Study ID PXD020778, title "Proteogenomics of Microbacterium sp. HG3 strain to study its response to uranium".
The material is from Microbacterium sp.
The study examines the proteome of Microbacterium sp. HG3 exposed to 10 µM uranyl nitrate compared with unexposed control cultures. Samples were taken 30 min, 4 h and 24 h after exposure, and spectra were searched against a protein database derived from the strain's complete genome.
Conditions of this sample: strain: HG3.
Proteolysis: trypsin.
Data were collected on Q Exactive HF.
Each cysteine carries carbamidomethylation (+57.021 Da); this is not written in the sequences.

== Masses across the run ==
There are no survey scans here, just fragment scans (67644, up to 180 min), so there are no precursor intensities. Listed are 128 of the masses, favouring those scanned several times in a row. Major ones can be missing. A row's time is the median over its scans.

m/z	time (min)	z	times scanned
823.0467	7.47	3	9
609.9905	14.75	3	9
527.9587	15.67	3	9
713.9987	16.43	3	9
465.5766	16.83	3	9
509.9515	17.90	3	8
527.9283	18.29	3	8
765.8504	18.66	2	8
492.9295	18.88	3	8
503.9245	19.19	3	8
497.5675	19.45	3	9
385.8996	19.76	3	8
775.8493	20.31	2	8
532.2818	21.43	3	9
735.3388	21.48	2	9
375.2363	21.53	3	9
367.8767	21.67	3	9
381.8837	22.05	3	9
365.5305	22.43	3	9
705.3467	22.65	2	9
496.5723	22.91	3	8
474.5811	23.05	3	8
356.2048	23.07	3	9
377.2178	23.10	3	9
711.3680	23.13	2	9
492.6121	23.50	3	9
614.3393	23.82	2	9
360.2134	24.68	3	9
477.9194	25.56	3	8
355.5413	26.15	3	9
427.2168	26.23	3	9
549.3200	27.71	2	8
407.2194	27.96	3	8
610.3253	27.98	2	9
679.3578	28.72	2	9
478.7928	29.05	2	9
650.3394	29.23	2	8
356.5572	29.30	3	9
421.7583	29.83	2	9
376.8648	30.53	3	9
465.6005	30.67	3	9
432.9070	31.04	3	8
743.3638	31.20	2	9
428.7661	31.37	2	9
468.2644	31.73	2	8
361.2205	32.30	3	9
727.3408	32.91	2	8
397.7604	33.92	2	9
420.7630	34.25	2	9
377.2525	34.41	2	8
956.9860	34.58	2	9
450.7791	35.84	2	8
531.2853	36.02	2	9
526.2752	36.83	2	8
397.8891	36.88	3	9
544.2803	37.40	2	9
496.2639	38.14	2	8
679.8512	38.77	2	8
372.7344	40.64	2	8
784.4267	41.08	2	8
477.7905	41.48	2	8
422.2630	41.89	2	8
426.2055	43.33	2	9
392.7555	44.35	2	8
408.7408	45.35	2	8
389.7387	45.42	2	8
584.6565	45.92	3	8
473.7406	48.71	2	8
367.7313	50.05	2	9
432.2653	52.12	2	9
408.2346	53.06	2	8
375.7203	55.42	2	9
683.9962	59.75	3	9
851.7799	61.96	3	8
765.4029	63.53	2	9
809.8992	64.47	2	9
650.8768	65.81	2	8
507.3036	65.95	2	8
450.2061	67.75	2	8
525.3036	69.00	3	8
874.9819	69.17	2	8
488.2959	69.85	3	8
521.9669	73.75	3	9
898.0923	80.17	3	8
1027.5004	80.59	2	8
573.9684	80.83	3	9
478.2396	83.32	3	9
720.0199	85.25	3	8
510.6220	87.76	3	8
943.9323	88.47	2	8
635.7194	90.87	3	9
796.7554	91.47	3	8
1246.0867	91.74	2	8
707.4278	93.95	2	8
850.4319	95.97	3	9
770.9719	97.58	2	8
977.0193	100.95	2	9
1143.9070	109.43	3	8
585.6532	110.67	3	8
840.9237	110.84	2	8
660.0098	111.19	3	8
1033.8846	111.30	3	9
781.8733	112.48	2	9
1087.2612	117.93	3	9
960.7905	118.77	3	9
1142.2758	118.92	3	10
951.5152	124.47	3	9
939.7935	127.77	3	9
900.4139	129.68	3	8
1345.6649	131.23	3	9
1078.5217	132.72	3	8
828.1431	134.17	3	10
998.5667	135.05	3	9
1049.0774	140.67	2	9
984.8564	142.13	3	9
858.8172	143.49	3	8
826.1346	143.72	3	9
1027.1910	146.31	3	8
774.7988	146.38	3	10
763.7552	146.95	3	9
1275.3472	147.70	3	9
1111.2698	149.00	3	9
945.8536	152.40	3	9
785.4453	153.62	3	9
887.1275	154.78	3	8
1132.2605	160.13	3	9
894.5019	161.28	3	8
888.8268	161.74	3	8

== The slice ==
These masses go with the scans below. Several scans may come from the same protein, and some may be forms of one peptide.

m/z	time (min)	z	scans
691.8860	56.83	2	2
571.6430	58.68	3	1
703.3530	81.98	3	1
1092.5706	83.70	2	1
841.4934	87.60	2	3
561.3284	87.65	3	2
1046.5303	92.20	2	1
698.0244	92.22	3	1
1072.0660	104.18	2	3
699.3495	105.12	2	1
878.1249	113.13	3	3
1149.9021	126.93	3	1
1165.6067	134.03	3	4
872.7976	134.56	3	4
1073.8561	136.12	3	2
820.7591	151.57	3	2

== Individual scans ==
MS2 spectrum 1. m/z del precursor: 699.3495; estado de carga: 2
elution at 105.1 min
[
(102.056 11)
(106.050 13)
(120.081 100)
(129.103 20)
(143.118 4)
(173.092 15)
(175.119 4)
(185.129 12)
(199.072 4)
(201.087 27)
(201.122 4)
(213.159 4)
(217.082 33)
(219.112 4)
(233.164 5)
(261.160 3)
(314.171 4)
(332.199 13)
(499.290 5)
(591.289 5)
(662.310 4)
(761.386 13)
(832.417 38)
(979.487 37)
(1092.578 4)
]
Matches:
  DFKEAAVAFLAES	0.99
Fragment ions: immonium E (102.056), y1 (106.050), immonium F (120.081), internal-EA-CO (173.092), internal-LA (185.129), internal-EA (201.087), y2-H2O (217.082), internal-AF (219.112), internal-FL-CO (233.164), internal-FL (261.160), internal-LAE (314.171), internal-AFL (332.199), b5 (591.289), b6 (662.310), b7 (761.386), b8 (832.417), b9 (979.487), b10 (1092.578)

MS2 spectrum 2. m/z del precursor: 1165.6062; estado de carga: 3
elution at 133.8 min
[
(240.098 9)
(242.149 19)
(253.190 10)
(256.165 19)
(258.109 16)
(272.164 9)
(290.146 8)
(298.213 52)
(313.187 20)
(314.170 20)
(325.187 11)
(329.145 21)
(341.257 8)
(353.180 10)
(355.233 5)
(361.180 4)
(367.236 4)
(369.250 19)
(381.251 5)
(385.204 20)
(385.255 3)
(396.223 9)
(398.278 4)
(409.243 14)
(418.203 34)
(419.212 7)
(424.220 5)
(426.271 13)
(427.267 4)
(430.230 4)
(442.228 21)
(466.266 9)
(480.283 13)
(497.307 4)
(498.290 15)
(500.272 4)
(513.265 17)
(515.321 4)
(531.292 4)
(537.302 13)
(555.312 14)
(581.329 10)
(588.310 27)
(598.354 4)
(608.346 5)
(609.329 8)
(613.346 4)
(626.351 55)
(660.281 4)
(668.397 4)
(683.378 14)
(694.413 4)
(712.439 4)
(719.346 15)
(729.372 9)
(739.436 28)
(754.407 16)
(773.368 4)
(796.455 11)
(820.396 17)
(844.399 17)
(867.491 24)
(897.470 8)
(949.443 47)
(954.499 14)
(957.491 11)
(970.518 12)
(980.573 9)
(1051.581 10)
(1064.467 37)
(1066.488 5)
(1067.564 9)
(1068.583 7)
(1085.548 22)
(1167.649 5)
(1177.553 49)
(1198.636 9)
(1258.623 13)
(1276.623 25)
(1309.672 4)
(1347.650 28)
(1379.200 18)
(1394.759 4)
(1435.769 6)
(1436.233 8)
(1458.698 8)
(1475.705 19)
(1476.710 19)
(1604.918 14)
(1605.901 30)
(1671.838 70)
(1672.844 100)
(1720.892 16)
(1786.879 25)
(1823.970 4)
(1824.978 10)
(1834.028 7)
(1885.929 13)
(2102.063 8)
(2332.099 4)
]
Matches:
  LALAEQIGAIAIDDSKVDPVQAVLDETMGLGADR	0.99
Fragment ions: internal-EQ-H2O (240.098), internal-QI (242.149), internal-ALA (256.165), internal-EQ (258.109), y2 (290.146), b3 (298.213), internal-GAIA (313.187), internal-LAE (314.170), internal-PVQ (325.187), internal-AEQ (329.145), a4 (341.257), internal-IGAI (355.233), y3 (361.180), b4 (369.250), internal-PVQA (396.223), y4 (418.203), internal-DSKV (430.230), internal-LAEQ (442.228), b5-H2O (480.283), b5 (498.290), y5 (531.292), y6 (588.310), a6 (598.354), b6-H2O (608.346), b6-NH3 (609.329), b6 (626.351), y7 (719.346), b7 (739.436), b8 (796.455), y8 (820.396), b9 (867.491), y9 (949.443), b10 (980.573), y10 (1064.467), y11 (1177.553), y12-H2O (1258.623), y12 (1276.623), y13 (1347.650), b14 (1394.759), y14-NH3 (1458.698), y14 (1475.705), y14 M+1 (1476.710), y16 (1671.838), y16 M+1 (1672.844), y17 (1786.879), b18 (1823.970), y18 (1885.929)

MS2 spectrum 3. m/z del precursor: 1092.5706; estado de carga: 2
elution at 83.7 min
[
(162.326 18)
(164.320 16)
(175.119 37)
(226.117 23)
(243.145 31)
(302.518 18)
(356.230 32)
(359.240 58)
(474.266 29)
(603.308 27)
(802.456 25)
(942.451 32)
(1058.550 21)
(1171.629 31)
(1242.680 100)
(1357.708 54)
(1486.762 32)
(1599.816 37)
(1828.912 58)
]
Matches:
  NKLNDLEDALQQAKEDLAR	0.99
From: Keratin, type II cytoskeletal 1 (KRT1, P04264, Homo sapiens) (or a close relative), a common contaminant
Fragment ions: y1 (175.119), b2-NH3 (226.117), b2 (243.145), b3 (356.230), y3 (359.240), y4 (474.266), y5 (603.308), b8 (942.451), y9 (1058.550), y10 (1171.629), y11 (1242.680), y12 (1357.708), y13 (1486.762), y14 (1599.816), y16 (1828.912)

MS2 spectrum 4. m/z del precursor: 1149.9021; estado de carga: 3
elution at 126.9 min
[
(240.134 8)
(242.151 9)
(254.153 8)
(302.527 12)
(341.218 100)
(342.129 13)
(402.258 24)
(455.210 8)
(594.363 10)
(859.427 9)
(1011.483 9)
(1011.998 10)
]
Matches:
  IVQIGTPEDILMDPANDYVEQFVQDVDRAR selected as M+1	0.60
From: Betaine/proline/choline family ABC transporter ATP-binding protein (NMQ05_00690, A0ACD4B6F9, Microbacterium maritypicum), if the peptide is right
Fragment ions: internal-QI (242.151), b3 (341.218), internal-PED (342.129), y3 (402.258), internal-PEDI (455.210), b6-H2O (594.363), y7 (859.427), y17++ (1011.483)

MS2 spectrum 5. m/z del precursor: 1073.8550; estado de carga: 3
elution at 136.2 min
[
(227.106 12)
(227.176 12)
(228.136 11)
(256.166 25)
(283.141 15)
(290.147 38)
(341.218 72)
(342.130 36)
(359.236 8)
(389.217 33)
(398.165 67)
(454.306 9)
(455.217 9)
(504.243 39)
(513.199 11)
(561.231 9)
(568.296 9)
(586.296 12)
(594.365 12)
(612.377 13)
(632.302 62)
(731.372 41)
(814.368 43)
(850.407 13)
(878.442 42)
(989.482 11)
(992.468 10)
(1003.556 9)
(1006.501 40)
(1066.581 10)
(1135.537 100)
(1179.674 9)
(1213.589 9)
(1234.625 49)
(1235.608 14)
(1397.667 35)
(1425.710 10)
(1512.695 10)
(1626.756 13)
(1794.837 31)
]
Matches:
  IVQIGTPEDILMDPANDYVEQFVQDVDR	0.99
From: Betaine/proline/choline family ABC transporter ATP-binding protein (NMQ05_00690, A0ACD4B6F9, Microbacterium maritypicum)
Fragment ions: internal-IL (227.176), internal-VQ (228.136), internal-PAN (283.141), y2 (290.147), b3 (341.218), internal-PED (342.130), y3 (389.217), internal-DPAN (398.165), b4 (454.306), internal-PEDI (455.217), y4 (504.243), internal-PANDY (561.231), internal-PEDIL (568.296), b6-H2O (594.365), b6 (612.377), y5 (632.302), y6 (731.372), y7 (878.442), y8-NH3 (989.482), y8 (1006.501), b10 (1066.581), y9 (1135.537), b11 (1179.674), y10 (1234.625), y11 (1397.667), b13 (1425.710), y12 (1512.695), y13 (1626.756), y15 (1794.837)

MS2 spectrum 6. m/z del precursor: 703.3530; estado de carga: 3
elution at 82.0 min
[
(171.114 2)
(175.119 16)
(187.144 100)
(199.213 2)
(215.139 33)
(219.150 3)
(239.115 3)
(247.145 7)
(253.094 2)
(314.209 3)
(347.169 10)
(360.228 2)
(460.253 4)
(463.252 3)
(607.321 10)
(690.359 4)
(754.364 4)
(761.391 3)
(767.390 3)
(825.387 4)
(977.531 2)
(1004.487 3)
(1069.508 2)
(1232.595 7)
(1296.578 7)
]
Matches:
  TIVFITHDLNEAM[Oxidation]FLGDR	0.99
From: Betaine/proline/choline family ABC transporter ATP-binding protein (NMQ05_00690, A0ACD4B6F9, Microbacterium maritypicum)
Fragment ions: internal-LG (171.114), y1 (175.119), a2 (187.144), b2 (215.139), internal-VF-CO (219.150), internal-TH (239.115), internal-VF (247.145), internal-HD (253.094), b3 (314.209), y3 (347.169), internal-IVF (360.228), y4 (460.253), y5 (607.321), y6-CH4SO (690.359), y6 (754.364), y7-CH4SO (761.391), y7 (825.387), y9-CH4SO (1004.487), y11-CH4SO (1232.595), y11 (1296.578)

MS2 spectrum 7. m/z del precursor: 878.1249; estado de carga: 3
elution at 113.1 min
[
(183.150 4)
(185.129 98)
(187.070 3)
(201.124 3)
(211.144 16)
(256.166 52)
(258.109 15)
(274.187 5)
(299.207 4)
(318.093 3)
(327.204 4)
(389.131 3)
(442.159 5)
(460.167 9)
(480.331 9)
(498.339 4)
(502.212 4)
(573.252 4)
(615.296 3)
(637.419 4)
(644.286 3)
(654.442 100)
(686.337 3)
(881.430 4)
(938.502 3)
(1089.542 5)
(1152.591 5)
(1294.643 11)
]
Matches:
  ALAADSDILLM[Oxidation]DEAFSALDPLIRR	0.90
From: Betaine/proline/choline family ABC transporter ATP-binding protein (NMQ05_00690, A0ACD4B6F9, Microbacterium maritypicum)
Fragment ions: internal-PL-CO (183.150), b2 (185.129), internal-AD (187.070), internal-PL (211.144), b3 (256.166), internal-AAD (258.109), a4 (299.207), internal-DSD (318.093), b4 (327.204), internal-ADSD (389.131), internal-PLIR (480.331), y5-NH3 (637.419), b7 (644.286), y5 (654.442), y16++ (938.502)

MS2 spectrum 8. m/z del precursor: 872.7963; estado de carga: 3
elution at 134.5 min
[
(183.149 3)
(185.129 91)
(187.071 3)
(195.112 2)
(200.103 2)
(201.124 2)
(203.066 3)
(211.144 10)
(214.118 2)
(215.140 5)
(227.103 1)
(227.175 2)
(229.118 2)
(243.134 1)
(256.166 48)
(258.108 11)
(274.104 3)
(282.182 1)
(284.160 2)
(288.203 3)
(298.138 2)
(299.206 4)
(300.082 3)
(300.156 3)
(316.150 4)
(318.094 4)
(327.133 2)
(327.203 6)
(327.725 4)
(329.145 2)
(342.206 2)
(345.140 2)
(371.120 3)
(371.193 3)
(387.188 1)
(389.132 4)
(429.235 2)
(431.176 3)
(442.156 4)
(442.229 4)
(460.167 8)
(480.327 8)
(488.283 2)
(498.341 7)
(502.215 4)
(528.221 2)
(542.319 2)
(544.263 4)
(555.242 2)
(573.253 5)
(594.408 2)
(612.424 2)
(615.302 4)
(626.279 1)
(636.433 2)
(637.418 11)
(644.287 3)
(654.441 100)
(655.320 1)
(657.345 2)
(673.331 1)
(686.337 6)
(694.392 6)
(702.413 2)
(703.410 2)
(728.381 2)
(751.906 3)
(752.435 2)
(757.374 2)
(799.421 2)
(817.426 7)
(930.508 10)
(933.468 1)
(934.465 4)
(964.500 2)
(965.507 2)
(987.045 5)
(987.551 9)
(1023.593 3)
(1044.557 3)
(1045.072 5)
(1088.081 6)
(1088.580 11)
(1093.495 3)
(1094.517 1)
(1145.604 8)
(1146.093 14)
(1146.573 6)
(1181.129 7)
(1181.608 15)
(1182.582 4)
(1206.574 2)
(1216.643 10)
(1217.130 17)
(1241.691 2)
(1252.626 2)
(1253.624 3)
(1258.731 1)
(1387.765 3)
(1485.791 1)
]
Against scan 7, the neutral mass is about 15.99 Da lighter. The peaks in common include that scan's b2, b3, b4, b7 and y5. Moved by the same mass, divided by the ion's charge: that scan's y16++ to 930.508.
Matches:
  ALAADSDILLMDEAFSALDPLIRR	0.99
From: Betaine/proline/choline family ABC transporter ATP-binding protein (NMQ05_00690, A0ACD4B6F9, Microbacterium maritypicum)
Fragment ions: internal-PL-CO (183.149), b2 (185.129), internal-AD (187.071), internal-DI-CO (201.124), internal-DS (203.066), internal-PL (211.144), internal-IL (227.175), internal-DI (229.118), b3 (256.166), internal-AAD (258.108), internal-ADS (274.104), internal-SDI-H2O (298.138), a4 (299.206), internal-DSD-H2O (300.082), internal-ALD (300.156), internal-SDI (316.150), internal-DSD (318.094), b4 (327.203), y5++ (327.725), internal-DIL (342.206), internal-AADS (345.140), internal-LAAD (371.193), internal-SALD (387.188), internal-ADSD (389.132), internal-SDIL (429.235), internal-DSDI (431.176), b5 (442.229), internal-PLIR (480.327), b7-H2O (626.279), y5-NH3 (637.418), b7 (644.287), y5 (654.441), y12++ (694.392), y13++ (751.906), y6-NH3 (752.435), b8 (757.374), y14++ (817.426), y16++ (930.508), y17++ (987.045), y17++ M+1 (987.551), y9-NH3 (1023.593), y18++ (1044.557), y19++ (1088.081), y19++ M+1 (1088.580), y20++ (1145.604), y21++ (1181.129), y22++ (1216.643), y11-NH3 (1241.691), y11 (1258.731), y12 (1387.765), y13-NH3 (1485.791)

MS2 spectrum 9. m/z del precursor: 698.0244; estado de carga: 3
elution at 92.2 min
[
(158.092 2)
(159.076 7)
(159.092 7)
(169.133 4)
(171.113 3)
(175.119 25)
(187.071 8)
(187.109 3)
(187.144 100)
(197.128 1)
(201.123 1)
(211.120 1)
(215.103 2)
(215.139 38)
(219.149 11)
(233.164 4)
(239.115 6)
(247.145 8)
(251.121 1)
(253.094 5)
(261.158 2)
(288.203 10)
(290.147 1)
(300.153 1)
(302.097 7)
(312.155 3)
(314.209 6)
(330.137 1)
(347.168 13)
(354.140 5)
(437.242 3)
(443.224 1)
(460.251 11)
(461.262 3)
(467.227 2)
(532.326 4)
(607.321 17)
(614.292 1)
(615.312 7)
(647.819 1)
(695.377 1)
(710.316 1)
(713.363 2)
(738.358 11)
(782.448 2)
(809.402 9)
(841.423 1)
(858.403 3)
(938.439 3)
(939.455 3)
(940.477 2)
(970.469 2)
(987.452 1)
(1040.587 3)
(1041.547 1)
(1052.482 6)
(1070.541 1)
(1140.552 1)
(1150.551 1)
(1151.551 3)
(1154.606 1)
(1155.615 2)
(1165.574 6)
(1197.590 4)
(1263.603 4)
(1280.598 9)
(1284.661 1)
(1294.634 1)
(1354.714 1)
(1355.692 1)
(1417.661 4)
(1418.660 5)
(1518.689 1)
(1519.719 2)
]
Against scan 6, the neutral mass is about 15.99 Da lighter. Shared peaks include scan 6's b2, b3, y1, y3, y4 and y5. Shifted by that mass: scan 6's y7 to 809.402, y11 to 1280.598.
Matches:
  TIVFITHDLNEAMFLGDR	0.99
From: Betaine/proline/choline family ABC transporter ATP-binding protein (NMQ05_00690, A0ACD4B6F9, Microbacterium maritypicum)
Fragment ions: y1-NH3 (158.092), internal-LG (171.113), y1 (175.119), a2 (187.144), b2-H2O (197.128), internal-TH-CO (211.120), b2 (215.139), internal-VF-CO (219.149), internal-FI-CO (233.164), internal-TH (239.115), internal-VF (247.145), internal-HD (253.094), internal-FI (261.158), y2 (290.147), b3 (314.209), y3-NH3 (330.137), y3 (347.168), internal-THD (354.140), y4-NH3 (443.224), y4 (460.251), internal-ITHD (467.227), y5 (607.321), y6 (738.358), y7 (809.402), y8 (938.439), y16++ (939.455), b9 (1040.587), y9 (1052.482), b10 (1154.606), b10 M+1 (1155.615), y10 (1165.574), y11 (1280.598), b12 (1354.714), y12 (1417.661), y12 M+1 (1418.660), y13 (1518.689)

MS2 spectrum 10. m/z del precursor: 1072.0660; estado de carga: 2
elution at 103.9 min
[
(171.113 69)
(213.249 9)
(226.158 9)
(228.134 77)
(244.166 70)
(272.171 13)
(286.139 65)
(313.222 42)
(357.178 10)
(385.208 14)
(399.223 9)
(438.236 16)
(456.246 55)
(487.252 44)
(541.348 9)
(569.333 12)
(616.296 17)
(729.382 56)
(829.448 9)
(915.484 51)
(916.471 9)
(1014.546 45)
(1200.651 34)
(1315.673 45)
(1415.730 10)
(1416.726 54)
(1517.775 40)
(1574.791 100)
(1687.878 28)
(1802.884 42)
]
Matches:
  AVGIDLGTTNSVVSVLEGGEPK selected as M+1	0.90
From: Chaperone protein DnaK (dnaK_2, A0A4Y4B644, Microbacterium maritypicum)
Fragment ions: b2 (171.113), b3 (228.134), y2 (244.166), internal-GID (286.139), internal-LEGG (357.178), internal-VGID (385.208), internal-GIDL (399.223), b5-H2O (438.236), b5 (456.246), y5 (487.252), b6 (569.333), y6 (616.296), y7 (729.382), y9 (915.484), y10 (1014.546), y12 (1200.651), y14 (1415.730), y14 M+1 (1416.726)

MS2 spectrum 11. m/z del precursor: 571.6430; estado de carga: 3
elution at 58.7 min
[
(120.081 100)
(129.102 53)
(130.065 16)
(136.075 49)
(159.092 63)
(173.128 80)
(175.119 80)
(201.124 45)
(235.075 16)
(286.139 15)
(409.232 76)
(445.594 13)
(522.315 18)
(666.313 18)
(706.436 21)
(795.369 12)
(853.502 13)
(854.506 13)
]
Matches:
  ISM[Oxidation]VFQHFALLPHR selected as M+1	0.90
From: Betaine/proline/choline family ABC transporter ATP-binding protein (NMQ05_00690, A0ACD4B6F9, Microbacterium maritypicum)
Fragment ions: immonium F (120.081), a2 (173.128), y1 (175.119), b2 (201.124), internal-SM[Oxidation] (235.075), y3 (409.232), y4 (522.315), y6 (706.436), y7 (853.502), y7 M+1 (854.506)

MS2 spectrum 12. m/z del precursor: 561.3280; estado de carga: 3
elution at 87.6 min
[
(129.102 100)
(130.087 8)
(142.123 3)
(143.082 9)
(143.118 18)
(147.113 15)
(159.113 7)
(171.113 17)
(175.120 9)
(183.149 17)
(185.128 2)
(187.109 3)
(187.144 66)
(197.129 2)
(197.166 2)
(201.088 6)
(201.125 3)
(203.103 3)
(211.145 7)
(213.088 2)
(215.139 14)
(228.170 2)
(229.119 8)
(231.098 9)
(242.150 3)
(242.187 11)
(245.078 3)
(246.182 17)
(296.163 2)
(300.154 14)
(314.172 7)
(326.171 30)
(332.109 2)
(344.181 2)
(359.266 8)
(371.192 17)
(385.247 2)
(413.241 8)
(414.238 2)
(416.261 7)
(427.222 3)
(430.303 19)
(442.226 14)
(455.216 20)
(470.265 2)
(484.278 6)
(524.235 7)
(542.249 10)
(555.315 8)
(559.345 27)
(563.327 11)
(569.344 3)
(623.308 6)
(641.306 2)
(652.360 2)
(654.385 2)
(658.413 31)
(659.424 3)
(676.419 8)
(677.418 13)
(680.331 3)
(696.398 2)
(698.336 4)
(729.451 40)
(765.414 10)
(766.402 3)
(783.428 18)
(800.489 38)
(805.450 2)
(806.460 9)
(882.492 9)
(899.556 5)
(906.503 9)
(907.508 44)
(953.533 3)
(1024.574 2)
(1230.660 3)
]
Matches:
  LKPLDESVAAVEAIVK	0.99
Fragment ions: y1-H2O (129.102), y1-NH3 (130.087), y1 (147.113), y2-H2O (228.170), internal-VAA (242.150), b2 (242.187), y2 (246.182), internal-EAI-H2O (296.163), internal-AVE (300.154), internal-EAI (314.172), internal-PLD (326.171), internal-DES (332.109), y3 (359.266), internal-AAVE (371.192), internal-VEAI (413.241), y4 (430.303), internal-PLDE (455.216), internal-PLDES (542.249), y5 (559.345), y6 (658.413), b6 (696.398), y7 (729.451), b7-H2O (765.414), b7-NH3 (766.402), b7 (783.428), y8 (800.489), b8 (882.492), y9 (899.556), b9 (953.533), b10 (1024.574), y12 (1230.660)
Looks chimeric with: TLTELFGLAR (2+), giving y1 (175.120), b2 (215.139), y4 (416.261), y5 (563.327), y6 (676.419), y8 (906.503)

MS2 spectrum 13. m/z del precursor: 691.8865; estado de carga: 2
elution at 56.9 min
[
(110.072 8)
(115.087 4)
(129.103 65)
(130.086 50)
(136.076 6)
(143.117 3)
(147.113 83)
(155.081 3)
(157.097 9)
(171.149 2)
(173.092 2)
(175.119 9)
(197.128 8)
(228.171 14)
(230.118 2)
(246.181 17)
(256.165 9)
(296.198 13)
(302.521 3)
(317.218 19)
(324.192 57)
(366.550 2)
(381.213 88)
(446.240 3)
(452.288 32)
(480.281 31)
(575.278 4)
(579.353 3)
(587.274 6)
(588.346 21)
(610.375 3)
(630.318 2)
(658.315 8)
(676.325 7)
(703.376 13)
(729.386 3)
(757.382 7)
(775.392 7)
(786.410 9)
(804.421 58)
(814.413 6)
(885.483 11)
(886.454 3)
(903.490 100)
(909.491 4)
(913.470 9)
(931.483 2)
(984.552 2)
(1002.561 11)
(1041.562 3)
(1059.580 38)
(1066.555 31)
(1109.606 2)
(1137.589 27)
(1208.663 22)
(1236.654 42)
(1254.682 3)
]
Matches:
  [Gln->pyro-Glu]-QLVGVVTDRDAVK	0.99
From: Betaine/proline/choline family ABC transporter ATP-binding protein (NMQ05_00690, A0ACD4B6F9, Microbacterium maritypicum)
Fragment ions: y1-H2O (129.103), y1-NH3 (130.086), y1 (147.113), internal-VG (157.097), a2 (197.128), y2-H2O (228.171), y2 (246.181), internal-VGV (256.165), a3 (296.198), y3 (317.218), b3 (324.192), b4 (381.213), a5 (452.288), b5 (480.281), b6 (579.353), y5 (588.346), y6 (703.376), y7-H2O (786.410), y7 (804.421), y8-H2O (885.483), y8 (903.490), y9-H2O (984.552), y9 (1002.561), y10-H2O (1041.562), y10 (1059.580), b10 (1066.555), b11 (1137.589), a12 (1208.663), b12 (1236.654)

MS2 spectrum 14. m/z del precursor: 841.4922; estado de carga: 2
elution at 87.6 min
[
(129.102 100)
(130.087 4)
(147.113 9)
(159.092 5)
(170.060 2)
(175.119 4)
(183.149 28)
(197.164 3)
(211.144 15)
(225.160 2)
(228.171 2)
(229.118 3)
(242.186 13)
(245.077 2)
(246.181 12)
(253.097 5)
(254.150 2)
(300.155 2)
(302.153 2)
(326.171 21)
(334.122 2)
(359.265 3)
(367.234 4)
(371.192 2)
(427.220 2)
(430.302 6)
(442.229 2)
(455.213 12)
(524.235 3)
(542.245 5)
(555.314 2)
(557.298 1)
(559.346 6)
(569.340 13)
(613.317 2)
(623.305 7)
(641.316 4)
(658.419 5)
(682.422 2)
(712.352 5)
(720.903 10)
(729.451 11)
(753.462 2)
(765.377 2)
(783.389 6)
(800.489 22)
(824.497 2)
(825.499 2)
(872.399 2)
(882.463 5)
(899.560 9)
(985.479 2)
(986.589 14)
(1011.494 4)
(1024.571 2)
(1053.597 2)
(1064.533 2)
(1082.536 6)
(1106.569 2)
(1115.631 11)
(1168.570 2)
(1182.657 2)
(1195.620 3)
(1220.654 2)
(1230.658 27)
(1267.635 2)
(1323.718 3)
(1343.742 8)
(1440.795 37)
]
Same neutral mass as scan 12, at another charge and at about the same time. Recurring here: that scan's y3, y4, y5, y6, y7, y8, y9 and y12.
Matches:
  LKPLDESVAAVEAIVK	0.99
Fragment ions: y1-H2O (129.102), y1-NH3 (130.087), y1 (147.113), internal-PL-CO (183.149), internal-PL (211.144), b2-NH3 (225.160), y2-H2O (228.171), internal-LD (229.118), b2 (242.186), internal-DE (245.077), y2 (246.181), internal-AVE (300.155), internal-PLD (326.171), y3 (359.265), internal-AAVE (371.192), y4 (430.302), internal-PLDE (455.213), internal-PLDES (542.245), y5 (559.346), internal-PLDESV (641.316), y6 (658.419), y14++ (720.903), y7 (729.451), y8 (800.489), y9 (899.560), y10 (986.589), b10 (1024.571), y11 (1115.631), y12 (1230.658), b13 (1323.718), y13 (1343.742), y14 (1440.795)

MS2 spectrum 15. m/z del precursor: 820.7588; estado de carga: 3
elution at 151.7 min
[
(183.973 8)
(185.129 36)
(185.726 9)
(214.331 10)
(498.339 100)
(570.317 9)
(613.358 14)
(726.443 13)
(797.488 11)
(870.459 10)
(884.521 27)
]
Matches:
  ALAADSDILLMDEAFSALDPLIR	0.90
From: Betaine/proline/choline family ABC transporter ATP-binding protein (NMQ05_00690, A0ACD4B6F9, Microbacterium maritypicum)
Fragment ions: b2 (185.129), y4 (498.339), y6 (726.443), y7 (797.488), b9 (870.459), y8 (884.521)

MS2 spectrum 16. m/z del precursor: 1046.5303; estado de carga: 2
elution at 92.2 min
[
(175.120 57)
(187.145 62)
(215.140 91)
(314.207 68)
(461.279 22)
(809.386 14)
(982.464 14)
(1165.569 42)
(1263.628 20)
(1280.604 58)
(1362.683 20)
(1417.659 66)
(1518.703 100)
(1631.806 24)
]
Same neutral mass as scan 9, in a different charge state and at about the same time. The peaks in common include that scan's b2, b3, y1, y7, y10, y11, y12 and y13.
Matches:
  TIVFITHDLNEAMFLGDR	0.99
From: Betaine/proline/choline family ABC transporter ATP-binding protein (NMQ05_00690, A0ACD4B6F9, Microbacterium maritypicum)
Fragment ions: y1 (175.120), a2 (187.145), b2 (215.140), b3 (314.207), b4 (461.279), y7 (809.386), y10 (1165.569), y11 (1280.604), y12 (1417.659), y13 (1518.703), y14 (1631.806)

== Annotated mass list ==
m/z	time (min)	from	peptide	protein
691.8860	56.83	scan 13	[Gln->pyro-Glu]-QLVGVVTDRDAVK	Betaine/proline/choline family ABC transporter ATP-binding protein (A0ACD4B6F9)
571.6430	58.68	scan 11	ISM[Oxidation]VFQHFALLPHR selected as M+1	Betaine/proline/choline family ABC transporter ATP-binding protein (A0ACD4B6F9)
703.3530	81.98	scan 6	TIVFITHDLNEAM[Oxidation]FLGDR	Betaine/proline/choline family ABC transporter ATP-binding protein (A0ACD4B6F9)
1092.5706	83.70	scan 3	NKLNDLEDALQQAKEDLAR	KRT1 of Homo sapiens (or a close relative), a contaminant
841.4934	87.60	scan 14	LKPLDESVAAVEAIVK	-
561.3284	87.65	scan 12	LKPLDESVAAVEAIVK	-
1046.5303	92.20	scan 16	TIVFITHDLNEAMFLGDR	Betaine/proline/choline family ABC transporter ATP-binding protein (A0ACD4B6F9)
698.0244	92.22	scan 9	TIVFITHDLNEAMFLGDR	Betaine/proline/choline family ABC transporter ATP-binding protein (A0ACD4B6F9)
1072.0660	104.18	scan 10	AVGIDLGTTNSVVSVLEGGEPK selected as M+1	Chaperone protein DnaK (A0A4Y4B644)
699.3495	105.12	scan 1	DFKEAAVAFLAES	-
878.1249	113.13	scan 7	ALAADSDILLM[Oxidation]DEAFSALDPLIRR	Betaine/proline/choline family ABC transporter ATP-binding protein (A0ACD4B6F9)
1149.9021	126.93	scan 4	IVQIGTPEDILMDPANDYVEQFVQDVDRAR selected as M+1 (uncertain)	Betaine/proline/choline family ABC transporter ATP-binding protein (A0ACD4B6F9), if the peptide is right
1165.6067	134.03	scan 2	LALAEQIGAIAIDDSKVDPVQAVLDETMGLGADR	-
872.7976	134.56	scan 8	ALAADSDILLMDEAFSALDPLIRR	Betaine/proline/choline family ABC transporter ATP-binding protein (A0ACD4B6F9)
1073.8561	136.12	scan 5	IVQIGTPEDILMDPANDYVEQFVQDVDR	Betaine/proline/choline family ABC transporter ATP-binding protein (A0ACD4B6F9)
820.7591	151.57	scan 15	ALAADSDILLMDEAFSALDPLIR	Betaine/proline/choline family ABC transporter ATP-binding protein (A0ACD4B6F9)

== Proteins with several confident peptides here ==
- Scans 5, 6, 7, 8, 9, 11, 13, 15 and 16: 6 peptides of Betaine/proline/choline family ABC transporter ATP-binding protein (NMQ05_00690, A0ACD4B6F9, Microbacterium maritypicum). These scans cover residues 107-120, 177-200, 216-233, 242-269 and 315-327 of its 433 residues. Scan 4 may belong here too.